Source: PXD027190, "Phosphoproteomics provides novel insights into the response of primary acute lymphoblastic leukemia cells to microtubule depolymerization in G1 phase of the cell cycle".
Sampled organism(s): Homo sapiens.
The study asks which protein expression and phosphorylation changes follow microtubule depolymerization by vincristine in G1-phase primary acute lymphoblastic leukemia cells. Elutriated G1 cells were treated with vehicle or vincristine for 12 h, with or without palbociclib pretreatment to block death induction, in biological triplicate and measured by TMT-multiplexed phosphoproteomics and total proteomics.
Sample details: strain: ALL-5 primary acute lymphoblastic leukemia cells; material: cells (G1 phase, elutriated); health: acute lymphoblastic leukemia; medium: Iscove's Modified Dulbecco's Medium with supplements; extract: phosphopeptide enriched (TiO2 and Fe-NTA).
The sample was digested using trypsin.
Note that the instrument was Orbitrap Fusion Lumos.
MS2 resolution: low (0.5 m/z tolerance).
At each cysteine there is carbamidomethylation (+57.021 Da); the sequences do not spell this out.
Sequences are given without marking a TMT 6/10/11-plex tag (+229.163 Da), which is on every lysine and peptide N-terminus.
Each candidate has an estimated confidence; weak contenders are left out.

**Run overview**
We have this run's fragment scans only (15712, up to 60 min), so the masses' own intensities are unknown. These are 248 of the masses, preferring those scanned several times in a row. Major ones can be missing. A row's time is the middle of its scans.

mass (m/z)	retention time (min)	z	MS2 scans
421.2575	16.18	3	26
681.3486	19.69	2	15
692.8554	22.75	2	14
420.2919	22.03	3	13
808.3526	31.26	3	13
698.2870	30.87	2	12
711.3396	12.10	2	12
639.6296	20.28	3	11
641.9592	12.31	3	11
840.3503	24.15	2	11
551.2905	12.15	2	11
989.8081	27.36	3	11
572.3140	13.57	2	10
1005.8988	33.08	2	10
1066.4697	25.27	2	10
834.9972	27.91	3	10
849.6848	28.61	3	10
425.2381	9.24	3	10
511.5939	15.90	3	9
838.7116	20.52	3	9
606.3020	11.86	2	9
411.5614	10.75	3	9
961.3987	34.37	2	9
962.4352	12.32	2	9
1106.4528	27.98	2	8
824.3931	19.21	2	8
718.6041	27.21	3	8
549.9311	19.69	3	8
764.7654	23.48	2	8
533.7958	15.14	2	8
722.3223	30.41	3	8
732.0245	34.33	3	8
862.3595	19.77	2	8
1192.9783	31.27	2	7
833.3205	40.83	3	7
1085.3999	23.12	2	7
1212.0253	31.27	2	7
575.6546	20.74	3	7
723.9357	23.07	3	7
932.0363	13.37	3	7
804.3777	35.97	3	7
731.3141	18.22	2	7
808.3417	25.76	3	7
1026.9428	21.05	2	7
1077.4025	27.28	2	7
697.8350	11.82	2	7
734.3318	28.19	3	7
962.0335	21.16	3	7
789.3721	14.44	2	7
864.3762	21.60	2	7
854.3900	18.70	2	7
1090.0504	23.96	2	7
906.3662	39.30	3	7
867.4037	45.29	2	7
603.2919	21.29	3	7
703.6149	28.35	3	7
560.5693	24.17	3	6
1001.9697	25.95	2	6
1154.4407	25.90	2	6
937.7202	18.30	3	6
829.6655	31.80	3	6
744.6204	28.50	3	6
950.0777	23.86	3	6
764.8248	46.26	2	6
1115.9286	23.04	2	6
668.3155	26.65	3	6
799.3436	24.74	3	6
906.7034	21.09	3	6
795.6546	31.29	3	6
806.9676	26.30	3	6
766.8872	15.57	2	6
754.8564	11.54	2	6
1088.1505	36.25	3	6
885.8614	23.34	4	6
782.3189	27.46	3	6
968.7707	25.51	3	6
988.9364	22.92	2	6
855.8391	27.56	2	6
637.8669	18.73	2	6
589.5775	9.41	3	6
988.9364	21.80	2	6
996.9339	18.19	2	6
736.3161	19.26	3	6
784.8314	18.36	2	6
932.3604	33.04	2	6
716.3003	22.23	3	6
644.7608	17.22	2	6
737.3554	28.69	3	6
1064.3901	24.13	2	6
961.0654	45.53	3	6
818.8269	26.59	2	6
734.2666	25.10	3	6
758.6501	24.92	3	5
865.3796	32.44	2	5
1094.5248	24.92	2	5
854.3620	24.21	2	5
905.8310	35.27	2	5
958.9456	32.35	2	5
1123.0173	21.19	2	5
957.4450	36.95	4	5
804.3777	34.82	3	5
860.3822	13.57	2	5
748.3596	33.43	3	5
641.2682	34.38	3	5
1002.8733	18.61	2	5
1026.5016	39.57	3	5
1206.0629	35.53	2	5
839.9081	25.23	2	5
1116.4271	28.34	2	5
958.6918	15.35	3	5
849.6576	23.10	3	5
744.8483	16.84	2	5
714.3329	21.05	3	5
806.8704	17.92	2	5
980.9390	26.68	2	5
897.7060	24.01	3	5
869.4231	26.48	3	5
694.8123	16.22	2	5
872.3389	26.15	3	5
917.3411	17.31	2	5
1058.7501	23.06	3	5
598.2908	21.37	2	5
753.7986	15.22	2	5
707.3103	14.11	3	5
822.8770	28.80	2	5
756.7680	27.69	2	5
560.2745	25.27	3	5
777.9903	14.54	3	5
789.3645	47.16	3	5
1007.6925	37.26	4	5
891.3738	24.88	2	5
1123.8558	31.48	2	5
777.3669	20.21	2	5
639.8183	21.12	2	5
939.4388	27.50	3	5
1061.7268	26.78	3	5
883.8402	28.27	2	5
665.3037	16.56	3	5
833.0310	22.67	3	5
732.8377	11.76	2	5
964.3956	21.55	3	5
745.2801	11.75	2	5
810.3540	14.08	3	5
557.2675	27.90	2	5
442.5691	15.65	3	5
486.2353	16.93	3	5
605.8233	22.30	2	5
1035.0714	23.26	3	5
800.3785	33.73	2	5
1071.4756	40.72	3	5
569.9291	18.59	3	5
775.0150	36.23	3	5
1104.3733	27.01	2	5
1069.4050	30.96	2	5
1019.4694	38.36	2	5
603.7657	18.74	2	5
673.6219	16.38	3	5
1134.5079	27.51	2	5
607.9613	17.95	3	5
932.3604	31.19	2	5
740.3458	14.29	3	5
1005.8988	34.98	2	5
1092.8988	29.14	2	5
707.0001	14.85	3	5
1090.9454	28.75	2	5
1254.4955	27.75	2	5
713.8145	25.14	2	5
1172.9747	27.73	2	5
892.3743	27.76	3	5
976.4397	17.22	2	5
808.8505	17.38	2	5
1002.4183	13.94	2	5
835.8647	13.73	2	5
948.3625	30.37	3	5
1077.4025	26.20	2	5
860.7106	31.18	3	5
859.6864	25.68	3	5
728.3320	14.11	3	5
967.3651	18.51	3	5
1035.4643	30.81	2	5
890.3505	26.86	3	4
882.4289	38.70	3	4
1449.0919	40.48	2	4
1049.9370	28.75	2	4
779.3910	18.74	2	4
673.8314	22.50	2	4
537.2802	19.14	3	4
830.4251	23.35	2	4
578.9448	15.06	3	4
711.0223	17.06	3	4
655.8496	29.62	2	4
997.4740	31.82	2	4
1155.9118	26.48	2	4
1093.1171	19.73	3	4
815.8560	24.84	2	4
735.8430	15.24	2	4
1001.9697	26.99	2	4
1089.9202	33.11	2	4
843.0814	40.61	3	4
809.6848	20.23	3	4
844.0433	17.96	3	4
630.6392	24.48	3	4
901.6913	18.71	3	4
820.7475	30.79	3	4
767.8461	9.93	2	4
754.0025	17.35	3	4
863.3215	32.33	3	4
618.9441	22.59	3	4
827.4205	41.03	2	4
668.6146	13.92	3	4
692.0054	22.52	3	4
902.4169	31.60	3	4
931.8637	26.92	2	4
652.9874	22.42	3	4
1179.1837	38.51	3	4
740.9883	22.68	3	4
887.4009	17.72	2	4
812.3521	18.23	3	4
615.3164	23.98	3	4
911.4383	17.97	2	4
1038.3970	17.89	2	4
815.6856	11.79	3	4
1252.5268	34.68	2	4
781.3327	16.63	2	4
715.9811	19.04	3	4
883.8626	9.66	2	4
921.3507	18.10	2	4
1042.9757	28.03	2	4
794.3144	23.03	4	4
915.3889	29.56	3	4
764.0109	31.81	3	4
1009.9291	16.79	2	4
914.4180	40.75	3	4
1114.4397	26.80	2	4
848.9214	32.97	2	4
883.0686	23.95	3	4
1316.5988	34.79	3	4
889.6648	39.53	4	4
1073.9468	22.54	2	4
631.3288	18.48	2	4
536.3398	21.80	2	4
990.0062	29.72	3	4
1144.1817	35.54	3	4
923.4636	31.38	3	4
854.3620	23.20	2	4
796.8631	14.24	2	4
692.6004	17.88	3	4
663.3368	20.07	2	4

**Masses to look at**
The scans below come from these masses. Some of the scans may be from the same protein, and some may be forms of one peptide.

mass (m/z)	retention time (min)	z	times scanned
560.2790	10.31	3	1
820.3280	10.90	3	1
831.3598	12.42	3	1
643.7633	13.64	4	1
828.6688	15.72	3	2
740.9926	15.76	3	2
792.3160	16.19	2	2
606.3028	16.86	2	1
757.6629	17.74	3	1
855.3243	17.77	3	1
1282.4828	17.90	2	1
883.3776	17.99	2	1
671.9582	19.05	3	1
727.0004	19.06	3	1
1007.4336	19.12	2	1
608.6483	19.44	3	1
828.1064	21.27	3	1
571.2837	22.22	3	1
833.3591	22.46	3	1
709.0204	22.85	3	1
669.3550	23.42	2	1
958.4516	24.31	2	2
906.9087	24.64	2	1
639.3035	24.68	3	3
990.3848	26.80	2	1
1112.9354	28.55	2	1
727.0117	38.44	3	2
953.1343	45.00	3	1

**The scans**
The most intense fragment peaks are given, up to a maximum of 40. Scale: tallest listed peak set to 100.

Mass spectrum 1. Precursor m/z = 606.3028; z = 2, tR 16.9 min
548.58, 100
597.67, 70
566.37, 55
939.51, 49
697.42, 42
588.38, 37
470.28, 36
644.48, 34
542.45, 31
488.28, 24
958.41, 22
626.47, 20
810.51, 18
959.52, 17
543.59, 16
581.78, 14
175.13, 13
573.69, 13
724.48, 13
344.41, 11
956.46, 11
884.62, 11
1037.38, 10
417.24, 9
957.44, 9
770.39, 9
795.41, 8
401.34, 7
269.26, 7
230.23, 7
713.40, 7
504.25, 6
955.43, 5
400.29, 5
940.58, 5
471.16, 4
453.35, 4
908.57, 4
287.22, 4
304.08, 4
Ion assignments: y1 (175.13) | y2-NH3 (287.22) | y2 (304.08) | b1 (344.41) | y3-NH3 (400.29) | b2 (401.34) | y3 (417.24) | b3-H3PO4 (470.28) | y4 (488.28) | p-H2O²⁺ (597.67) | b5-H3PO4 or y6-H2O (626.47) | y6 (644.48) | b6-H3PO4 (697.42) | y7-H3PO4 (713.40) | b5 (724.48) | y8-H3PO4 (770.39) | b6 (795.41) | b7-H3PO4 (810.51) | b7 (908.57) | b8-H3PO4 (939.51) | b8-H3PO4 iso1 (940.58) | b8 (1037.38)
Plausible peptides:
1. NGS[+79.9663]GVALER - 99%

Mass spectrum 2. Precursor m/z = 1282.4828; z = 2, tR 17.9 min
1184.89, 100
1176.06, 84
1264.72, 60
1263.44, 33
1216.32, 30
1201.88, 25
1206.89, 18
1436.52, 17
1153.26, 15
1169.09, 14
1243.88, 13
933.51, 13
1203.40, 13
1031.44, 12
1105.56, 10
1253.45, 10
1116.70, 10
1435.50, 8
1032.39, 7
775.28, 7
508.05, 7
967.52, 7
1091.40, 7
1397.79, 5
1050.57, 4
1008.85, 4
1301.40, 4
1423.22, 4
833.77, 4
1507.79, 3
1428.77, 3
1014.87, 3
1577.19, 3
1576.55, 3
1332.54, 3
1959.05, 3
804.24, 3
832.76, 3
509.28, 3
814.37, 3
Ion assignments: y4 (508.05) | b6-H2O (814.37) | b7 (933.51) | y11-H3PO4 (1203.40) | b10 (1263.44) | y11 (1301.40) | b12 (1435.50) | b14-NH3 (1576.55)
Plausible peptides:
1. EVGSTETSQDGDASS[+79.9663]S[+79.9663]EGEM[+15.9949]R - 40%
2. EVGSTETSQDGDAS[+79.9663]SS[+79.9663]EGEM[+15.9949]R - 35%
3. EVGSTETSQDGDAS[+79.9663]S[+79.9663]SEGEM[+15.9949]R - 10%

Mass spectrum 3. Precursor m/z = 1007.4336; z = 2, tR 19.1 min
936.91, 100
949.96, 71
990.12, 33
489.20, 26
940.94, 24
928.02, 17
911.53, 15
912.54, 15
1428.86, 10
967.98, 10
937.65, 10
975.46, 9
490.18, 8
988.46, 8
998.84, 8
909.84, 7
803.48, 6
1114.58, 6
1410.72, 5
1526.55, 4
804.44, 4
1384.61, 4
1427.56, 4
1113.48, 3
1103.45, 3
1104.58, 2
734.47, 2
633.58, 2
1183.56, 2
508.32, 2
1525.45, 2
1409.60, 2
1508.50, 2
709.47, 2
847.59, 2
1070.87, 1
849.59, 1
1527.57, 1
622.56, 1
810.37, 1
Ion assignments: b3 (489.20) | b3 iso1 (490.18) | y4 (508.32) | y6 (709.47) | b6 (734.47) | b7-H3PO4 (803.48) | b7-H3PO4 iso1 (804.44) | y7 (810.37) | y8 (911.53) | b8 (988.46) | b9 (1103.45) | b9 iso1 (1104.58) | y10 (1113.48) | y14-H3PO4 (1427.56)
Plausible peptides:
1. GSDGSTS[+79.9663]SDTTSNSFVR - 70%
2. GSDGST[+79.9663]SSDTTSNSFVR - 10%
3. GSDGS[+79.9663]TSSDTTSNSFVR - 10%
4. GSDGSTSS[+79.9663]DTTSNSFVR - 10%

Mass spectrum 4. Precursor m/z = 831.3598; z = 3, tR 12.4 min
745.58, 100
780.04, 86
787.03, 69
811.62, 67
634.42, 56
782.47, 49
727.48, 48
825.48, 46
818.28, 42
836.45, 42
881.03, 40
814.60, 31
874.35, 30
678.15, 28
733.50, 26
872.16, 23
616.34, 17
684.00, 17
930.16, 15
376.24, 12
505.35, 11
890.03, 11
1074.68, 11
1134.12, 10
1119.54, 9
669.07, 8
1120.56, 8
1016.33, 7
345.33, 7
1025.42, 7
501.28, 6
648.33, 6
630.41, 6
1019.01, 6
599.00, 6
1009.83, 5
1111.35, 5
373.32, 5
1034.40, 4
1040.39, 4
Ion assignments: b1 (345.33) | b4²⁺ (373.32) | y1 (376.24) | b2 (501.28) | y2 (505.35) | b8-H3PO4²⁺ (599.00) | y3-H2O (616.34) | b3 (630.41) | y3 (634.42) | y9-H2O²⁺ (669.07) | y9²⁺ (678.15) | b4-H2O or b9²⁺ (727.48) | y10-H2O²⁺ (733.50) | b11-H3PO4²⁺ (780.04) | y5 (836.45) | b12²⁺ (872.16) | y12²⁺ (874.35) | b13-H3PO4²⁺ (881.03) | b13²⁺ (930.16) | b15-H3PO4²⁺ (1009.83) | y15-H3PO4²⁺ (1025.42) | b7-H3PO4 (1040.39) | y15²⁺ (1074.68)
Plausible peptides:
1. DREDS[+79.9663]PERCSDSDEEK - 50%
2. DREDSPERCS[+79.9663]DSDEEK - 50%

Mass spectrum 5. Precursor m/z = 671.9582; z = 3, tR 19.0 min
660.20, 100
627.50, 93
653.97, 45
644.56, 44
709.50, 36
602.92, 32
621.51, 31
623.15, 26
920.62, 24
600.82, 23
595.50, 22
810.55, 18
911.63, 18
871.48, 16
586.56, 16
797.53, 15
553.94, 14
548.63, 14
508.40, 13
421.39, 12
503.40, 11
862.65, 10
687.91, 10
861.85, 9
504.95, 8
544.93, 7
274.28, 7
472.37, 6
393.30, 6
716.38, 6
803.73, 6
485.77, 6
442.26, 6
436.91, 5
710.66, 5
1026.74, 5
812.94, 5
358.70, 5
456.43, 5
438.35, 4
Ion assignments: y2 (274.28) | y3 (421.39) | y8²⁺ (456.43) | b3-NH3 (472.37) | b8-H2O²⁺ (485.77) | b9-H3PO4²⁺ (503.40) | y9-H2O²⁺ (504.95) | y4 (508.40) | b10-H3PO4²⁺ (553.94) | y11²⁺ (600.82) | b10²⁺ (602.92) | b11-H2O²⁺ (644.56) | b12-H2O²⁺ (687.91) | y6 (709.50) | y6 iso1 (710.66) | b6-H3PO4 (716.38) | b14²⁺ (797.53) | y7 (810.55) | y8 or b16-H2O²⁺ (911.63) | b16²⁺ (920.62) | y9 (1026.74)
Plausible peptides:
1. GSDGS[+79.9663]TSSDTTSNSFVR - 45%
2. GS[+79.9663]DGSTSSDTTSNSFVR - 35%
3. GSDGSTSS[+79.9663]DTTSNSFVR - 5%
4. GSDGST[+79.9663]SSDTTSNSFVR - 5%

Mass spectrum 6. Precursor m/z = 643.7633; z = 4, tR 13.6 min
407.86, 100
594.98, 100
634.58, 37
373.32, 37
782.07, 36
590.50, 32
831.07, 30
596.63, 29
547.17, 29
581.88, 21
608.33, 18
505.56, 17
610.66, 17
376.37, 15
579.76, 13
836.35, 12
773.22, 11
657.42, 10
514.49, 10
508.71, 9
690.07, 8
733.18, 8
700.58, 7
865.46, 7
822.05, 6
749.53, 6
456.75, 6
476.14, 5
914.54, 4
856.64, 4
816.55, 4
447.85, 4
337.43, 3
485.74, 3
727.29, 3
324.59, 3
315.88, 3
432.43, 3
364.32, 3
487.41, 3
Ion assignments: b3²⁺ (315.88) | b4²⁺ (373.32) | y1 (376.37) | b5-H3PO4²⁺ (407.86) | y2-H2O (487.41) | y2 or b6²⁺ (505.56) | b11-H3PO4³⁺ (547.17) | b11³⁺ (579.76) | y3 (634.58) | b14³⁺ (690.07) | b15-H3PO4³⁺ (700.58) | y4 (749.53) | y11-H3PO4²⁺ or y10²⁺ (782.07) | y11-H2O²⁺ (822.05) | y11²⁺ (831.07) | y5 (836.35) | y12-H3PO4²⁺ (865.46) | y12²⁺ (914.54)
Plausible peptides:
1. DREDS[+79.9663]PERCS[+79.9663]DSDEEK - 75%
2. DREDS[+79.9663]PERCSDS[+79.9663]DEEK - 20%

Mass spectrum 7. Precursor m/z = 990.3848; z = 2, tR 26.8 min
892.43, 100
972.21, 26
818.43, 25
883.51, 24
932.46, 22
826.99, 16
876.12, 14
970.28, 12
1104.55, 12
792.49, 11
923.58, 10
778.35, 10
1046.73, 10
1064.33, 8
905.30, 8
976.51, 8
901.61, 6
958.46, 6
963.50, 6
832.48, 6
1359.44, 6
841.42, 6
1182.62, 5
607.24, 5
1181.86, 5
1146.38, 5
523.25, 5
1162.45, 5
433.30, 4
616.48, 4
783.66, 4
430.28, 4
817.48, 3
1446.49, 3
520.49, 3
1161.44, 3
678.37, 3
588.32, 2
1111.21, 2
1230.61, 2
Ion assignments: b2 (430.28) | y4 (523.25) | a3 (588.32) | b3 (616.48) | y7-H3PO4 (778.35) | b13-H3PO4²⁺ (792.49) | b5 (818.43) | b13²⁺ (841.42) | b14-H3PO4²⁺ or y7 (876.12) | b6 (905.30) | b7-H2O (958.46) | b7 (976.51) | y10-H3PO4 (1064.33) | b8 (1104.55) | b9 (1161.44) | y10 (1162.45) | b10-H3PO4 (1230.61)
Plausible peptides:
1. AEWSDSAQGS[+79.9663]ESHS[+79.9663]L - 85%
2. AEWSDSAQGSES[+79.9663]HS[+79.9663]L - 10%

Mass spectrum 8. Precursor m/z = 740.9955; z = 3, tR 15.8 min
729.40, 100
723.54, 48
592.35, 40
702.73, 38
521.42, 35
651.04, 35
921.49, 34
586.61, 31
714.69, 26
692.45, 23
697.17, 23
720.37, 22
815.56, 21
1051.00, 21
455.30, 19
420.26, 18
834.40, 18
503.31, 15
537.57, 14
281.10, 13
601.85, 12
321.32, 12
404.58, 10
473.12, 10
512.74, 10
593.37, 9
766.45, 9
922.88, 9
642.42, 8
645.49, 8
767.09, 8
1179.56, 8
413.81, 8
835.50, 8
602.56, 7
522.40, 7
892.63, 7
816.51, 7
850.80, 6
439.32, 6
Ion assignments: b3-H3PO4²⁺ (321.32) | b4²⁺ (413.81) | y4 (420.26) | b2-H3PO4 (455.30) | b6-H3PO4²⁺ (473.12) | y5-H2O (503.31) | y5 (521.42) | y5 iso1 (522.40) | b7-H3PO4²⁺ (537.57) | b7²⁺ (586.61) | y6 (592.35) | y6 iso1 (593.37) | b8-H3PO4²⁺ (601.85) | b9-H3PO4²⁺ (645.49) | b8²⁺ (651.04) | b10-H3PO4²⁺ (702.73) | y7 (720.37) | b11-H3PO4²⁺ (766.45) | b11²⁺ or b5-H3PO4 (815.56) | y8 (834.40) | y8 iso1 (835.50) | b12²⁺ (850.80) | b13-H2O²⁺ (892.63) | y9 (921.49) | y11 (1179.56)
Plausible peptides:
1. RS[+79.9663]WSSEEESNQATGTSR - 75%
2. RSWS[+79.9663]SEEESNQATGTSR - 15%
3. RSWSS[+79.9663]EEESNQATGTSR - 5%

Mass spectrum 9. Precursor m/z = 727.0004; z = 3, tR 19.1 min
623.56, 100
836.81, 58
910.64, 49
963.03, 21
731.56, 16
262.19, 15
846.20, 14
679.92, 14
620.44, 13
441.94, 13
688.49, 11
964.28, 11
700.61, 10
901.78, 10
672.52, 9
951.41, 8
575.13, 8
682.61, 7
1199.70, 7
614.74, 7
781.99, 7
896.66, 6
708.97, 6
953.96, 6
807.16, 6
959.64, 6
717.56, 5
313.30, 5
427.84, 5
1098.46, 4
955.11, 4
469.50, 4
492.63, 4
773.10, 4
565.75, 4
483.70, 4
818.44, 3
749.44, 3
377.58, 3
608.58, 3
Ion assignments: y2 (262.19) | b4-H3PO4²⁺ (313.30) | b5-H3PO4²⁺ (377.58) | b6-H3PO4²⁺ (441.94) | b3-H3PO4 (469.50) | b7-H3PO4²⁺ (492.63) | b8-H3PO4²⁺ (565.75) | y5 (620.44) | b9-H3PO4²⁺ (623.56) | b9²⁺ (672.52) | b11-H3PO4²⁺ or y6-H2O (731.56) | y6 (749.44) | b12-H3PO4²⁺ (781.99) | y13²⁺ (807.16) | y7-H2O (818.44) | y7 (836.81) | b13-H3PO4²⁺ (846.20) | b14-H3PO4²⁺ (910.64) | y8 (951.41) | b15-H3PO4²⁺ (953.96) | b14²⁺ (959.64) | y9 (1098.46) | y10 (1199.70)
Plausible peptides:
1. GLS[+79.9663]RQETFDSETQESR - 99%

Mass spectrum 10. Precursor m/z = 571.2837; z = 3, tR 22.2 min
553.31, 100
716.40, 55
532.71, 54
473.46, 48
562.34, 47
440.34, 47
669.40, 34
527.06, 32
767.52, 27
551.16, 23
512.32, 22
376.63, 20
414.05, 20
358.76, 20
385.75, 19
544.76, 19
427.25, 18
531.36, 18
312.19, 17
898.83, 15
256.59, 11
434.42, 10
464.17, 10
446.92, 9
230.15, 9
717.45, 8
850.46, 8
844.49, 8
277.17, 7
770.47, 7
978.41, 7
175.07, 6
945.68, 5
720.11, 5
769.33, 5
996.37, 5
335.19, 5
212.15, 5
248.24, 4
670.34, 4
Ion assignments: y1 (175.07) | y4²⁺ (277.17) | y2 (312.19) | b4-H3PO4²⁺ (335.19) | y5²⁺ (358.76) | b5-H3PO4²⁺ (385.75) | b2-H3PO4 (427.25) | y3 (440.34) | y7-H2O²⁺ (464.17) | y7²⁺ (473.46) | b7-H3PO4²⁺ (531.36) | y4 (553.31) | b4-H3PO4 (669.40) | b4-H3PO4 iso1 (670.34) | y5 (716.40) | y5 iso1 (717.45) | b4 (767.52) | b10²⁺ (769.33) | b5-H3PO4 (770.47) | y6 (844.49) | b5-H2O (850.46) | y7 (945.68) | b6-H2O (978.41) | b6 (996.37)
Plausible peptides:
1. QS[+79.9663]LETQYLQHR - 99%

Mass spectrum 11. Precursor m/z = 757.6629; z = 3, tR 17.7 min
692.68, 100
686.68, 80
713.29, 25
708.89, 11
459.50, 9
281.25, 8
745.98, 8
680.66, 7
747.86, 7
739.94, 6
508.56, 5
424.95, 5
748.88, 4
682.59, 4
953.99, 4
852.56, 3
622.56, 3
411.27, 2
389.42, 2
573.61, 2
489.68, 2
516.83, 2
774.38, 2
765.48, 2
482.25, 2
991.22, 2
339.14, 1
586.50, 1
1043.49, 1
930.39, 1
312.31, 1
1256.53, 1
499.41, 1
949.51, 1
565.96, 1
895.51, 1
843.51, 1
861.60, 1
Ion assignments: y4²⁺ (281.25) | y6²⁺ (389.42) | y7²⁺ (424.95) | y8-H3PO4²⁺ (459.50) | y8²⁺ (508.56) | y9-H3PO4²⁺ (516.83) | y10-H3PO4²⁺ (573.61) | y10²⁺ (622.56) | b12²⁺ (747.86) | b6 (774.38) | b8-H3PO4 (930.39) | b9-H3PO4 (1043.49) | b10 (1256.53)
Plausible peptides:
1. TASPSTSS[+79.9663]IDS[+79.9663]ATDTRER - 55%
2. TASPSTS[+79.9663]SIDS[+79.9663]ATDTRER - 15%

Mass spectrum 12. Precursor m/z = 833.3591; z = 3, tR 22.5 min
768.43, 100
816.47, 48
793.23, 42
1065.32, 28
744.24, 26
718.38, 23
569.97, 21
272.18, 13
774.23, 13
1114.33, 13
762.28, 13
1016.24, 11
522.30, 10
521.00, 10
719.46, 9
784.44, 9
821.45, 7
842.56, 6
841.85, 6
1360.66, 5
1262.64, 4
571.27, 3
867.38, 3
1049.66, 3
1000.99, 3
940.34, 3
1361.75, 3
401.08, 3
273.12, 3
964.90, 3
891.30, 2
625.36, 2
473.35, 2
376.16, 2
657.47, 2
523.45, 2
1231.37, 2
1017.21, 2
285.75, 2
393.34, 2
Ion assignments: y2 (272.18) | b1 (393.34) | y3 (401.08) | y9-H3PO4²⁺ (521.00) | b2 (522.30) | b2 iso1 (523.45) | y9²⁺ (569.97) | y10-H2O²⁺ (625.36) | y6 (718.38) | y6 iso1 (719.46) | y12²⁺ or y13-H3PO4²⁺ (744.24) | y13²⁺ (793.23) | b5-H3PO4 (816.47) | b12-H3PO4²⁺ (841.85) | b15²⁺ (1049.66) | b16-H3PO4²⁺ (1065.32) | b16²⁺ (1114.33) | b9-H3PO4 (1262.64) | b9 (1360.66) | b9 iso1 (1361.75)
Plausible peptides:
1. YEPQS[+79.9663]PGYEPRS[+79.9663]PGYEPR - 98%

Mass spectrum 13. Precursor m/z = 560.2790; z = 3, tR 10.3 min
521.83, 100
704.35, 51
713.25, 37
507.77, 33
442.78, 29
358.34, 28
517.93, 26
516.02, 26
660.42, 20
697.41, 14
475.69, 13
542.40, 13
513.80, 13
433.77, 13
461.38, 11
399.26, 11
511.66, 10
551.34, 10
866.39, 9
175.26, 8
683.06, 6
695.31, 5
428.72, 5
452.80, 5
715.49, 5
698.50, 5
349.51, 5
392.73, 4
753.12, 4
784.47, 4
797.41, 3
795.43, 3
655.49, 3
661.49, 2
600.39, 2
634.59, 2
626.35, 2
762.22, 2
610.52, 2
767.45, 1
Ion assignments: y1 (175.26) | y6²⁺ (358.34) | y7-H3PO4²⁺ (392.73) | b6²⁺ (399.26) | b7-H3PO4²⁺ (433.77) | b3 (461.38) | y5-H2O (600.39) | b5 (660.42) | b5 iso1 (661.49) | b12-H3PO4²⁺ (704.35) | y6 (715.49) | b12²⁺ (753.12) | y7-H3PO4 (784.47) | b6 (797.41) | b7-H3PO4 (866.39)
Plausible peptides:
1. GSSAQHS[+79.9663]PSSLRR - 85%

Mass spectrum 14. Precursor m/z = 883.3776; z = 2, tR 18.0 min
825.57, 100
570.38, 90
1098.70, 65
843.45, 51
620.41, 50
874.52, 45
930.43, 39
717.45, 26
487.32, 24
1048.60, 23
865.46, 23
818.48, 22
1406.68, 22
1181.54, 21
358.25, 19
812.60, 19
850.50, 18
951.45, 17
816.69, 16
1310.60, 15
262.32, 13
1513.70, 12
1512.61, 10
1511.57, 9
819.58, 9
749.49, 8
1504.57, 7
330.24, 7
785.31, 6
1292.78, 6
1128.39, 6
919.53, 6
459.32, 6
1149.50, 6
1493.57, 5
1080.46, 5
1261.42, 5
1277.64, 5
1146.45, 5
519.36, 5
Against scan 9, the neutral mass is about 413.24 Da lighter. Recurring here: that scan's y2, y5, y6, y8 and y9.
Ion assignments: y2 (262.32) | a1 (330.24) | b1 (358.25) | a2 (459.32) | b2 (487.32) | y4 (519.36) | b3-H3PO4 (570.38) | y5 (620.41) | b4-H3PO4 (717.45) | y6 (749.49) | y7-H2O (818.48) | y7-H2O iso1 (819.58) | p-H2O²⁺ (874.52) | b6-H3PO4 (919.53) | b5 (930.43) | y8 (951.45) | b7-H3PO4 (1048.60) | y9-H2O (1080.46) | y9 (1098.70) | b7-H2O (1128.39) | b7 (1146.45) | b8-H3PO4 (1149.50) | y10-H3PO4 (1181.54) | y10-H2O (1261.42) | b9-H3PO4 (1277.64) | y11-H3PO4 (1310.60) | b10-H3PO4 (1406.68) | b11-H3PO4 (1493.57) | b10 (1504.57)
Plausible peptides:
1. QET[+79.9663]FDSETQESR - 85%
2. QETFDS[+79.9663]ETQESR - 15%

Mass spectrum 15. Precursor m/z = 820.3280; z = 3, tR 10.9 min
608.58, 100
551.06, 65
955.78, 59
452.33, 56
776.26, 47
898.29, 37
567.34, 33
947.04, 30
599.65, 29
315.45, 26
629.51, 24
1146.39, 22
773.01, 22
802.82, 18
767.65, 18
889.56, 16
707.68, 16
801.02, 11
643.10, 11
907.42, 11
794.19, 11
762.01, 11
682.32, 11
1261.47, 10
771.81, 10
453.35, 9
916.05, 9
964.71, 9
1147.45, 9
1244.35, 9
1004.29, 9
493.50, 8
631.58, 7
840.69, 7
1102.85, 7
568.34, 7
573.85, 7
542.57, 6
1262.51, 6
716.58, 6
Ion assignments: b3²⁺ (315.45) | y4 (452.33) | y4 iso1 (453.35) | b6²⁺ (493.50) | b7²⁺ (551.06) | y5 (567.34) | y5 iso1 (568.34) | y10-H3PO4²⁺ (573.85) | b8²⁺ (608.58) | b3 (629.51) | y11-H3PO4²⁺ (631.58) | b9-H3PO4²⁺ (643.10) | y6 (682.32) | b10-H3PO4²⁺ (707.68) | b11-H3PO4²⁺ (771.81) | b12-H3PO4²⁺ (840.69) | b12²⁺ (889.56) | b13-H3PO4²⁺ (898.29) | y15²⁺ (916.05) | b13²⁺ (947.04) | b14-H3PO4²⁺ (955.78) | b14²⁺ (1004.29) | y10-H3PO4 (1146.39) | y10-H3PO4 iso1 (1147.45) | y10 (1244.35) | y11-H3PO4 (1261.47) | y11-H3PO4 iso1 (1262.51)
Plausible peptides:
1. RQDNQNDDS[+79.9663]EEHDDGGYR - 99%

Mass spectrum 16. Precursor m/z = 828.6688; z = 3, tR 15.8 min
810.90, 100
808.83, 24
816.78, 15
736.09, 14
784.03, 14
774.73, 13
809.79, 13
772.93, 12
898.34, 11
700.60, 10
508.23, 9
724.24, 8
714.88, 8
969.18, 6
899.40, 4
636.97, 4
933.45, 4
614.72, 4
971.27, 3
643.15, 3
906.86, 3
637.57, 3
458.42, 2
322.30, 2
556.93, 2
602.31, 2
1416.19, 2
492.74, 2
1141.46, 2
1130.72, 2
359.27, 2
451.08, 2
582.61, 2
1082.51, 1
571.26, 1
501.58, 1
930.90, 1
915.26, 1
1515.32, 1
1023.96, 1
Ion assignments: y2 (322.30) | b2 (458.42) | y4 (508.23) | b4 (602.31) | b9²⁺ (614.72) | b11²⁺ (700.60) | y6 (724.24) | y7 (810.90) | y8 (898.34) | y8 iso1 (899.40) | b7 (933.45) | y9 (969.18) | y11 (1141.46)
Plausible peptides:
1. EVGSTETS[+79.9663]QDGDASSSEGEM[+15.9949]R - 70%
2. EVGST[+79.9663]ETSQDGDASSSEGEM[+15.9949]R - 15%
3. EVGS[+79.9663]TETSQDGDASSSEGEM[+15.9949]R - 5%
4. EVGSTET[+79.9663]SQDGDASSSEGEM[+15.9949]R - 5%

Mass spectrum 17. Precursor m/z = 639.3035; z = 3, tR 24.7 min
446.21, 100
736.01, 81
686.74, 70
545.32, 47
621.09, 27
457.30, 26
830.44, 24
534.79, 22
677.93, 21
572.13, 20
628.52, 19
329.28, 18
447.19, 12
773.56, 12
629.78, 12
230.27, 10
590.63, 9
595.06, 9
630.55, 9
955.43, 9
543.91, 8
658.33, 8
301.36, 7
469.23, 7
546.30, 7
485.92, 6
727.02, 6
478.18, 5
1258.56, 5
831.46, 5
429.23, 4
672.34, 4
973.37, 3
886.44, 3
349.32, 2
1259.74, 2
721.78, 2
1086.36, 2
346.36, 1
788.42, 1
Ion assignments: y3 (349.32) | y4-NH3 (429.23) | y4 (446.21) | y4 iso1 (447.19) | b8-H2O²⁺ (478.18) | b9-H2O²⁺ (534.79) | b9²⁺ (543.91) | y5 or b4 (545.32) | b10²⁺ (572.13) | b11²⁺ (629.78) | y6 (658.33) | b13-H2O²⁺ (727.02) | b13²⁺ (736.01) | y7 (773.56) | b7-H3PO4 (788.42) | y8 (830.44) | y8 iso1 (831.46) | b7 (886.44) | b8-H2O (955.43) | b8 (973.37) | b11 (1258.56) | b11 iso1 (1259.74)
Plausible peptides:
1. SGGNS[+79.9663]SSSLGDIVPSSR - 35%
2. S[+79.9663]GGNSSSSLGDIVPSSR - 25%
3. SGGNSS[+79.9663]SSLGDIVPSSR - 25%
4. SGGNSSS[+79.9663]SLGDIVPSSR - 5%

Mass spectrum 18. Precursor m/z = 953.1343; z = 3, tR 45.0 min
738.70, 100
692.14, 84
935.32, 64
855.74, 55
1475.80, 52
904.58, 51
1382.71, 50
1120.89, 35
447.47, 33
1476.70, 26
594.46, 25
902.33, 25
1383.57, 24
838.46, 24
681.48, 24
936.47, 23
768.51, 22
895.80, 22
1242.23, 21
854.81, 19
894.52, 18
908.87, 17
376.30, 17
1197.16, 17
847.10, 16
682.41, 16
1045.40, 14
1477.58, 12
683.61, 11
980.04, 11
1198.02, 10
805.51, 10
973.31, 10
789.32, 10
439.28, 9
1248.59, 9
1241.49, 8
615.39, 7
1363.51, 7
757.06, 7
Ion assignments: y1 (376.30) | y2 (447.47) | y3 (594.46) | y4 (681.48) | y11²⁺ (692.14) | b11²⁺ (738.70) | y5 (768.51) | y13²⁺ (805.51) | b6 (902.33) | b7 (973.31) | b16²⁺ (980.04) | b17²⁺ (1045.40) | b20-H2O²⁺ (1197.16) | b21²⁺ (1241.49) | b9 (1248.59) | y11 (1382.71) | y11 iso1 (1383.57) | b11 (1475.80) | b11 iso1 (1476.70)
Plausible peptides:
1. DSGS[+79.9663]FVAFQNIPGSELMSSFAK - 45%
2. DS[+79.9663]GSFVAFQNIPGSELMSSFAK - 40%

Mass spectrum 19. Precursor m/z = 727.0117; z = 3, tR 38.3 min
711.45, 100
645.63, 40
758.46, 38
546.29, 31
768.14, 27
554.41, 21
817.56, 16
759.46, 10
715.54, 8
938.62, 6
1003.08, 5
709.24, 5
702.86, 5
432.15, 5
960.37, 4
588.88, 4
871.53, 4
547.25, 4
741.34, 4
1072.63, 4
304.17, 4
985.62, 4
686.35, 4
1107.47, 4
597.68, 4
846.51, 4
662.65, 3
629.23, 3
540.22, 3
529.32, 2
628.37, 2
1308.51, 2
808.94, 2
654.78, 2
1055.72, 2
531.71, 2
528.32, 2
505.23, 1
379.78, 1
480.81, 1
Ion assignments: y2 (304.17) | y4-NH3 (529.32) | y4 (546.29) | y4 iso1 (547.25) | b7²⁺ (554.41) | b8-H2O²⁺ (588.88) | y5-NH3 (628.37) | b9-H2O²⁺ (645.63) | b9²⁺ (654.78) | b10-H3PO4²⁺ (662.65) | b4 (686.35) | b10²⁺ (711.45) | y6-NH3 (741.34) | y6 (758.46) | y6 iso1 (759.46) | b11²⁺ (768.14) | b12²⁺ (817.56) | b5 (846.51) | y7 (871.53) | b14²⁺ (938.62) | b6 (960.37) | y8 (985.62) | b15²⁺ (1003.08) | y9 (1072.63) | b7 (1107.47) | b9 (1308.51)
Plausible peptides:
1. FS[+79.9663]AACNFSNILVNQER - 99%

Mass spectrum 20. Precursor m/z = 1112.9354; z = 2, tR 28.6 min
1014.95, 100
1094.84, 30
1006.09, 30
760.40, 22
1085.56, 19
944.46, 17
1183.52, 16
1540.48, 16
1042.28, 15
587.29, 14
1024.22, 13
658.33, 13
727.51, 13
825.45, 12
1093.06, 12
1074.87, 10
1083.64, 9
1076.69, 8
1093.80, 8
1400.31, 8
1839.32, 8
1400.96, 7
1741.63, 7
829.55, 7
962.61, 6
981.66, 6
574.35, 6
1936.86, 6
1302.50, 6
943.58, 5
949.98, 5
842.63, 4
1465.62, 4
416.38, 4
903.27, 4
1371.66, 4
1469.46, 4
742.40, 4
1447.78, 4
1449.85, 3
Ion assignments: b2 (416.38) | b4 (574.35) | y5 (587.29) | y6 (658.33) | y7-H3PO4 (727.51) | b6-H2O (742.40) | b6 (760.40) | y7 (825.45) | b7-H3PO4 (829.55) | y8-H3PO4 (842.63) | b8-H3PO4 (944.46) | b8-H2O (1024.22) | b8 (1042.28) | y10-H3PO4 (1085.56) | y10 (1183.52) | b11-H3PO4 (1302.50) | b11 (1400.31) | y12 (1465.62) | b12-H3PO4 (1469.46) | b13-H3PO4 (1540.48)
Plausible peptides:
1. GESAADS[+79.9663]DGWDS[+79.9663]APSDLR - 98%

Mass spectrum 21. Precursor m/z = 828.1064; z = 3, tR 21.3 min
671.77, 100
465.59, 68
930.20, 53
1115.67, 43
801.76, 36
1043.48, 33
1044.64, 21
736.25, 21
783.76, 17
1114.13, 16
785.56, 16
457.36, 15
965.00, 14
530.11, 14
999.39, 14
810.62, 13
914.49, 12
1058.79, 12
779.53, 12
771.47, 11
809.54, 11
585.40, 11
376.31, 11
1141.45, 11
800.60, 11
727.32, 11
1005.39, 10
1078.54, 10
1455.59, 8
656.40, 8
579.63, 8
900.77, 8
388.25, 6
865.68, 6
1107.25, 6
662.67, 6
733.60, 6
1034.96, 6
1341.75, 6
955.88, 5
Ion assignments: y1 (376.31) | b2 (388.25) | b3-H3PO4 (457.36) | y4²⁺ (465.59) | y5²⁺ (530.11) | y6²⁺ (579.63) | b4-H3PO4 (585.40) | b5-H3PO4 (656.40) | y8-H2O²⁺ (662.67) | y8²⁺ (671.77) | y2 (733.60) | y9²⁺ or b5-H2O (736.25) | b6-H3PO4 (785.56) | y10²⁺ (800.60) | y12²⁺ (900.77) | b7-H3PO4 (914.49) | y13²⁺ (965.00) | y14-H3PO4²⁺ (999.39) | b15-H3PO4²⁺ (1005.39) | y15-H3PO4²⁺ (1034.96) | b8-H3PO4 (1043.48) | b8-H3PO4 iso1 (1044.64) | y5 (1058.79) | b8 (1141.45) | y8 (1341.75) | b12-H3PO4 (1455.59)
Plausible peptides:
1. SAS[+79.9663]QAEEEPSVEPVKK - 95%

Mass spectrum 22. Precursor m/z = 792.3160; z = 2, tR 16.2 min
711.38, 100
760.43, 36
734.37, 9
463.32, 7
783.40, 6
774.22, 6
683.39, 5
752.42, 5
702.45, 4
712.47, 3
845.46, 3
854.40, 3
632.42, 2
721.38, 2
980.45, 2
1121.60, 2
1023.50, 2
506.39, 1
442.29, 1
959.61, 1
Ion assignments: y5 (463.32) | b2 (506.39) | b4-H3PO4 (632.42) | a4 (702.45) | y7-H2O (721.38) | p-H2O²⁺ (783.40) | b5 (845.46) | y8 (854.40) | y10-H3PO4 (980.45) | b7-H3PO4 (1023.50) | b7 (1121.60)
Plausible peptides:
1. M[+15.9949]EGS[+79.9663]DFESSGGR - 90%

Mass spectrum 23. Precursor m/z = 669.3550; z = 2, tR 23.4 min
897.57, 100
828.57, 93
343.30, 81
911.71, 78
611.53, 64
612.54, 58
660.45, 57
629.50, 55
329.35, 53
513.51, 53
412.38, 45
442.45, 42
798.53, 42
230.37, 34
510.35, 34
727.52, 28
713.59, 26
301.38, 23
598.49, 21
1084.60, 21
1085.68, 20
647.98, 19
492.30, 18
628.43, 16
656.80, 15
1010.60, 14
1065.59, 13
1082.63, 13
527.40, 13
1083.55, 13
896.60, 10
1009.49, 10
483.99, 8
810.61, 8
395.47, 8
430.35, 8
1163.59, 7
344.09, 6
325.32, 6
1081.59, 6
Ion assignments: a1 (301.38) | y3-H2O (325.32) | b1 (329.35) | y3 (343.30) | y4-H3PO4 (412.38) | b2 (442.45) | y4-H2O (492.30) | y4 (510.35) | b3 (513.51) | y5-H3PO4 (527.40) | y6-H3PO4 (628.43) | p-H2O²⁺ (660.45) | b5 (713.59) | y7-H3PO4 (727.52) | y8-H3PO4 (798.53) | b6-H2O (810.61) | b6 (828.57) | y8 (896.60) | b7-H3PO4 (897.57) | y9-H3PO4 (911.71) | y9 (1009.49) | b9-H3PO4 (1065.59) | b9 (1163.59)
Plausible peptides:
1. VLAVTDS[+79.9663]PAR - 99%

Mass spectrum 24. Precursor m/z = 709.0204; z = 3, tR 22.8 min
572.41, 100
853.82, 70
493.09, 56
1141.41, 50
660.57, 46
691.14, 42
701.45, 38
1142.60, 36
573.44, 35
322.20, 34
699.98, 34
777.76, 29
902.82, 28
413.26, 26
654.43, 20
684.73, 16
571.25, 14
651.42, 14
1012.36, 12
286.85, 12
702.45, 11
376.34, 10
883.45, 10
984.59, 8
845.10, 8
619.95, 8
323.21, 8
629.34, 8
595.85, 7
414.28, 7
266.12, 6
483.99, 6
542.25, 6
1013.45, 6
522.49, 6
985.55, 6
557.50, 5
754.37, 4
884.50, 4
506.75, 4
Relative to scan 21, this peptide measures about 357.26 Da lighter. Recurring here: scan 21's b8 and y1. Moved by the same mass, divided by the ion's charge: that scan's y4²⁺ to 286.85 (y3²⁺ here), y5 to 701.45 (y4 here), y8 to 984.59 (y7 here), y8²⁺ to 493.09 (y7²⁺ here).
Ion assignments: y3²⁺ (286.85) | y1 (376.34) | y7-H2O²⁺ (483.99) | y7²⁺ (493.09) | b7²⁺ (506.75) | b8-H3PO4²⁺ (522.49) | y8²⁺ (557.50) | b8²⁺ or b9-H3PO4²⁺ (571.25) | y3 (572.41) | y3 iso1 (573.44) | b9²⁺ (619.95) | b10-H2O²⁺ (654.43) | y4 (701.45) | y4 iso1 (702.45) | b5 (754.37) | b12²⁺ or y12-NH3²⁺ (777.76) | b6 (883.45) | b6 iso1 (884.50) | y7 (984.59) | y7 iso1 (985.55) | b7 (1012.36) | b7 iso1 (1013.45) | b8 (1141.41) | b8 iso1 (1142.60)
Plausible peptides:
1. SAS[+79.9663]QAEEEPSVEPVK - 70%
2. S[+79.9663]ASQAEEEPSVEPVK - 25%

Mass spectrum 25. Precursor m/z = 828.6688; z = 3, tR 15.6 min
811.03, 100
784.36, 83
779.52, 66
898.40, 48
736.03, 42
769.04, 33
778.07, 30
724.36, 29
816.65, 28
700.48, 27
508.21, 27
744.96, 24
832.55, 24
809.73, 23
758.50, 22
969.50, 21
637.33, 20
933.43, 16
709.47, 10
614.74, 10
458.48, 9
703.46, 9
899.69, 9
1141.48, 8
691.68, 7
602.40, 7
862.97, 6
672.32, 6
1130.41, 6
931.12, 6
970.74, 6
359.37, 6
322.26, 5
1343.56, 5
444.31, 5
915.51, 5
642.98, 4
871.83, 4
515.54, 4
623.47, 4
Ion assignments: y2 (322.26) | b1 (359.37) | b2 (458.48) | y4 (508.21) | b3 (515.54) | b4 (602.40) | b9²⁺ (614.74) | b10-H3PO4²⁺ (623.47) | y5 (637.33) | b10²⁺ (672.32) | b5 (703.46) | b12-H3PO4²⁺ (709.47) | y6 (724.36) | b13-H3PO4²⁺ (744.96) | b12²⁺ (758.50) | y15-H3PO4²⁺ (778.07) | b6 (832.55) | b15-H2O²⁺ (871.83) | y8 (898.40) | b7 (933.43) | y9 (969.50) | y11 (1141.48) | b10 (1343.56)
Plausible peptides:
1. EVGSTETS[+79.9663]QDGDASSSEGEM[+15.9949]R - 95%

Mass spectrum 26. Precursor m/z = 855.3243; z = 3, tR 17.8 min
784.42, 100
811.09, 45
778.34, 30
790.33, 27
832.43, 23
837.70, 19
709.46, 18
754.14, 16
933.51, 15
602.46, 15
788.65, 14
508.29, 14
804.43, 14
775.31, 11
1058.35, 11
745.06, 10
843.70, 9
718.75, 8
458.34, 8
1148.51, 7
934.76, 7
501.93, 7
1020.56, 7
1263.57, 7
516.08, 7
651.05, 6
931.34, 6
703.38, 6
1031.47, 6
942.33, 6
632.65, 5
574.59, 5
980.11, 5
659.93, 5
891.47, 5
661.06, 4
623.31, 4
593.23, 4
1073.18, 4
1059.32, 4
Ion assignments: b2 (458.34) | y4 (508.29) | b4 or y11-H3PO4²⁺ (602.46) | y12-H3PO4²⁺ (659.93) | b5 (703.38) | b12-H2O²⁺ (709.46) | b13-H2O²⁺ (745.06) | b13²⁺ (754.14) | b14-H3PO4²⁺ (788.65) | y6 or a6 (804.43) | b6 (832.43) | b14²⁺ (837.70) | y7 (891.47) | y16²⁺ (931.34) | b7 (933.51) | b17-H3PO4²⁺ (980.11) | b8 (1020.56) | y9-H3PO4 (1031.47) | y8 (1058.35) | y8 iso1 (1059.32) | b19-H3PO4²⁺ (1073.18) | b9 (1148.51) | b10 (1263.57)
Plausible peptides:
1. EVGSTETSQDGDAS[+79.9663]SS[+79.9663]EGEM[+15.9949]R - 40%
2. EVGSTETSQDGDAS[+79.9663]S[+79.9663]SEGEM[+15.9949]R - 35%
3. EVGSTETSQDGDASS[+79.9663]S[+79.9663]EGEM[+15.9949]R - 20%

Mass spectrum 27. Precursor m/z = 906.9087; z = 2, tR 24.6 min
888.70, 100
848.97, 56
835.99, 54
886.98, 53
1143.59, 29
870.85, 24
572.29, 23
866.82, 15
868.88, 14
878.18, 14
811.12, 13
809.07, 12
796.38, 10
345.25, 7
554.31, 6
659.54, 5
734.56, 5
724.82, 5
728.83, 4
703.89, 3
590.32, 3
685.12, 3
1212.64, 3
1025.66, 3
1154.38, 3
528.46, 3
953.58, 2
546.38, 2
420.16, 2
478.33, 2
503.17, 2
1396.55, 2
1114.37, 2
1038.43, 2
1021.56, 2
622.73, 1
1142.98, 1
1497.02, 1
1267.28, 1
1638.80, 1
Ion assignments: b1 (345.25) | y4-H2O (528.46) | y4 (546.38) | b4-H3PO4 (572.29) | y5 (659.54) | b6-H2O (878.18) | b7 (1025.66) | y9 (1143.59) | b8 (1154.38) | y10-H3PO4 (1212.64) | b10 (1396.55) | b12 (1638.80)
Plausible peptides:
1. DGTS[+79.9663]PEEEIEIER - 99%

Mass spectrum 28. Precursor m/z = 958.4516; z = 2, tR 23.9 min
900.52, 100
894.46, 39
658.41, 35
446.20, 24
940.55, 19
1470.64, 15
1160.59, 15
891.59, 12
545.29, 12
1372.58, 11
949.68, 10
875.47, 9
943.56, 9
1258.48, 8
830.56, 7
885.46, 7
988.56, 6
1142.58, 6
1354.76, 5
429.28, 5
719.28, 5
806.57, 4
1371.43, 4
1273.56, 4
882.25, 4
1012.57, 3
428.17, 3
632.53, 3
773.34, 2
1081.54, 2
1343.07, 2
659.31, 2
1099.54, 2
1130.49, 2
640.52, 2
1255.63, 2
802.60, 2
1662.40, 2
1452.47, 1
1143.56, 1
Ion assignments: y4-H2O (428.17) | y4-NH3 (429.28) | y4 (446.20) | y5 or b4 (545.29) | y6 (658.41) | y6 iso1 (659.31) | b6 (719.28) | y7 (773.34) | y8 (830.56) | b8-H3PO4 (875.47) | y9 (943.56) | p-H2O²⁺ (949.68) | b9-H3PO4 (988.56) | y10-H3PO4 (1012.57) | y11-H3PO4 (1099.54) | b11-H3PO4 (1160.59) | b11 (1258.48) | b12 (1371.43) | b13-H3PO4 (1372.58) | b13 (1470.64)
Plausible peptides:
1. SGGNSSSS[+79.9663]LGDIVPSSR - 90%
2. SGGNSSS[+79.9663]SLGDIVPSSR - 5%

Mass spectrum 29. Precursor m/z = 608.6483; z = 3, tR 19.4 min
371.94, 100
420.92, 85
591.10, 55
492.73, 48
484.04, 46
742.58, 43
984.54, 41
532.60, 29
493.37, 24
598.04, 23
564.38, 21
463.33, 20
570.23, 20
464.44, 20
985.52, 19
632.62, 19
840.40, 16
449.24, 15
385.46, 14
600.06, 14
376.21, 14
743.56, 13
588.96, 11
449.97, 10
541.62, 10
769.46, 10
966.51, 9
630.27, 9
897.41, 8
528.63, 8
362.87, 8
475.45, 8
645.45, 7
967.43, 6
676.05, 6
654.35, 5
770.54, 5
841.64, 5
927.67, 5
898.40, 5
Ion assignments: y5-H3PO4²⁺ (371.94) | y1 (376.21) | b5²⁺ (385.46) | y5²⁺ (420.92) | b6²⁺ (449.24) | y2 (463.33) | b7-H2O²⁺ (484.04) | b7²⁺ (492.73) | y7²⁺ (528.63) | b8²⁺ (541.62) | b9-H2O²⁺ (588.96) | b9²⁺ (598.04) | y3 (630.27) | b10-H3PO4²⁺ (632.62) | y4-H3PO4 (645.45) | b4 (654.35) | b11-H3PO4²⁺ (676.05) | y5-H3PO4 (742.58) | b5 (769.46) | b5 iso1 (770.54) | y5 (840.40) | b6 (897.41) | b6 iso1 (898.40) | y6 (927.67) | b7-H2O (966.51) | b7-H2O iso1 (967.43) | b7 (984.54) | b7 iso1 (985.52)
Plausible peptides:
1. SHISDQSPLS[+79.9663]SK - 90%
2. SHISDQSPLSS[+79.9663]K - 10%

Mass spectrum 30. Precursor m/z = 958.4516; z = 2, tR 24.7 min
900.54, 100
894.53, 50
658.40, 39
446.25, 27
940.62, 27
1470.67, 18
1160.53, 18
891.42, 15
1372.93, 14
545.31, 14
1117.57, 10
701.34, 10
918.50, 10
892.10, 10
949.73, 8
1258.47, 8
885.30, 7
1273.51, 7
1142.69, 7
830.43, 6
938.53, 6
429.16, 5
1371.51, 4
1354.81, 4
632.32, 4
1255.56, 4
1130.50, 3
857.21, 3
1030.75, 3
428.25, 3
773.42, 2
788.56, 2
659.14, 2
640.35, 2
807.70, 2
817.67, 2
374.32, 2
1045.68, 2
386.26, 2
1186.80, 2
The same precursor as scan 28. A modification may sit on another residue here, which would move the fragments between the two sites. Recurring here: scan 28's b11, b13, y4, y6, y7 and y8.
Ion assignments: b2 (374.32) | y4-H2O (428.25) | y4-NH3 (429.16) | y4 (446.25) | y5 or b4 (545.31) | b5 (632.32) | y6-H2O (640.35) | y6 (658.40) | b6-H3PO4 (701.34) | y7 (773.42) | b7-H3PO4 (788.56) | y8 (830.43) | p-H2O²⁺ (949.73) | b10-H3PO4 (1045.68) | y11 (1117.57) | b11-H3PO4 (1160.53) | y12-H3PO4 (1186.80) | b11 (1258.47) | b13 (1470.67)
Plausible peptides:
1. SGGNSS[+79.9663]SSLGDIVPSSR - 75%
2. S[+79.9663]GGNSSSSLGDIVPSSR - 10%
3. SGGNSSS[+79.9663]SLGDIVPSSR - 5%

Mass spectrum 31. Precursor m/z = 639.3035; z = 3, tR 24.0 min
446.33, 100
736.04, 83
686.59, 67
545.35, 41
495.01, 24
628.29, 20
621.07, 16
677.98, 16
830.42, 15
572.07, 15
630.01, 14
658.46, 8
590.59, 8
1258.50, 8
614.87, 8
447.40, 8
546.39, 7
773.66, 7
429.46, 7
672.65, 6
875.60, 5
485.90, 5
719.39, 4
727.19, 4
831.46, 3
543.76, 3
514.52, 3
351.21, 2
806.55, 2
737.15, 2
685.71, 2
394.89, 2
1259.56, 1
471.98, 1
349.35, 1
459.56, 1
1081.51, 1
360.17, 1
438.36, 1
Ion assignments: y4 (446.33) | y4 iso1 (447.40) | b9-H3PO4²⁺ (495.01) | b9²⁺ (543.76) | y5 or b4 (545.35) | b10²⁺ (572.07) | y11-H2O²⁺ (590.59) | b11-H2O²⁺ (621.07) | b11²⁺ (630.01) | y6 (658.46) | y13²⁺ or b12²⁺ (686.59) | b6 (719.39) | b13²⁺ (736.04) | b7 (806.55) | y8 (830.42) | y8 iso1 (831.46) | b8-H3PO4 (875.60) | b11 (1258.50) | b11 iso1 (1259.56)
Plausible peptides:
1. SGGNSSSS[+79.9663]LGDIVPSSR - 45%
2. SGGNSSS[+79.9663]SLGDIVPSSR - 25%
3. S[+79.9663]GGNSSSSLGDIVPSSR - 20%

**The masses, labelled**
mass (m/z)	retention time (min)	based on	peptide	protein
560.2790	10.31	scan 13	GSSAQHS[+79.9663]PSSLRR	EEPD1
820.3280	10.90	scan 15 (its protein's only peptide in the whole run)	RQDNQNDDS[+79.9663]EEHDDGGYR	TRMT13 (rests on one peptide)
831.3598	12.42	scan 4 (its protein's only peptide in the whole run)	DREDS[+79.9663]PERCSDSDEEK (site uncertain)	CLINT1 (rests on one peptide)
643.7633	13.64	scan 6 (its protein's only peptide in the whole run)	DREDS[+79.9663]PERCS[+79.9663]DSDEEK (site uncertain)	CLINT1 (rests on one peptide)
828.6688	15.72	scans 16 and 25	EVGSTETS[+79.9663]QDGDASSSEGEM[+15.9949]R	PHF23
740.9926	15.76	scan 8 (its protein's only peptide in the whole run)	RS[+79.9663]WSSEEESNQATGTSR (site uncertain)	FBH1 (rests on one peptide)
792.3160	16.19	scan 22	M[+15.9949]EGS[+79.9663]DFESSGGR	ING5
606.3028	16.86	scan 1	NGS[+79.9663]GVALER	EEPD1
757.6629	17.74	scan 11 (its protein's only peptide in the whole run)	TASPSTSS[+79.9663]IDS[+79.9663]ATDTRER (uncertain)	ACAP3, if the peptide is right (rests on one peptide)
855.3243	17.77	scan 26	EVGSTETSQDGDAS[+79.9663]SS[+79.9663]EGEM[+15.9949]R (site uncertain)	PHF23
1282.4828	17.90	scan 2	EVGSTETSQDGDASS[+79.9663]S[+79.9663]EGEM[+15.9949]R (site uncertain)	PHF23
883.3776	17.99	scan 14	QET[+79.9663]FDSETQESR (site uncertain)	CACNB2
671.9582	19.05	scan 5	GSDGS[+79.9663]TSSDTTSNSFVR (site uncertain)	CACNB2
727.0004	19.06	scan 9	GLS[+79.9663]RQETFDSETQESR	CACNB2
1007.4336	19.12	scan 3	GSDGSTS[+79.9663]SDTTSNSFVR (site uncertain)	CACNB2
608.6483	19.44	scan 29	SHISDQSPLS[+79.9663]SK (site uncertain)	TMPO
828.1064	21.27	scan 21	SAS[+79.9663]QAEEEPSVEPVKK	CACNB2
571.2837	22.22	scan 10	QS[+79.9663]LETQYLQHR	SIK2
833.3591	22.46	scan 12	YEPQS[+79.9663]PGYEPRS[+79.9663]PGYEPR	ZNF768
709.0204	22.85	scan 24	SAS[+79.9663]QAEEEPSVEPVK (site uncertain)	CACNB2
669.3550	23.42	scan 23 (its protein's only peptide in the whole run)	VLAVTDS[+79.9663]PAR	SLCO2B1 (rests on one peptide)
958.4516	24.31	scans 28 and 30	SGGNSSSS[+79.9663]LGDIVPSSR (site uncertain)	CACNB2
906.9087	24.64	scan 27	DGTS[+79.9663]PEEEIEIER	ESF1
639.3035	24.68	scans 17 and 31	SGGNSSSS[+79.9663]LGDIVPSSR (site uncertain)	CACNB2
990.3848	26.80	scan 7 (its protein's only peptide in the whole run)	AEWSDSAQGS[+79.9663]ESHS[+79.9663]L (site uncertain)	HLA-E (rests on one peptide)
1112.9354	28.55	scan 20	GESAADS[+79.9663]DGWDS[+79.9663]APSDLR	PHF23
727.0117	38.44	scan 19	FS[+79.9663]AACNFSNILVNQER	EEPD1
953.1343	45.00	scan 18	DSGS[+79.9663]FVAFQNIPGSELMSSFAK (site uncertain)	TMPO

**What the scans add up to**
- Scans 1, 13 and 19: 3 peptides of Endonuclease/exonuclease/phosphatase family domain-containing protein 1 (EEPD1, Q7L9B9). These scans cover residues 24-39, 104-116 and 552-560 of its 569 residues.
- Scans 2, 16, 20, 25 and 26: 2 peptides of PHD finger protein 23 (PHF23, Q9BUL5). These scans cover residues 68-85 and 302-322 of its 403 residues.
- Scans 3, 5, 9, 14, 17, 21, 24, 28, 30 and 31: 6 peptides of Voltage-dependent L-type calcium channel subunit beta-2 (CACNB2, Q08289). These scans cover residues 54-70, 200-216, 512-527 and 548-563 of its 660 residues.
- Scans 18 and 29: 2 peptides of Lamina-associated polypeptide 2, isoform alpha (TMPO, P42166). These scans cover residues 345-356 and 441-462 of its 694 residues.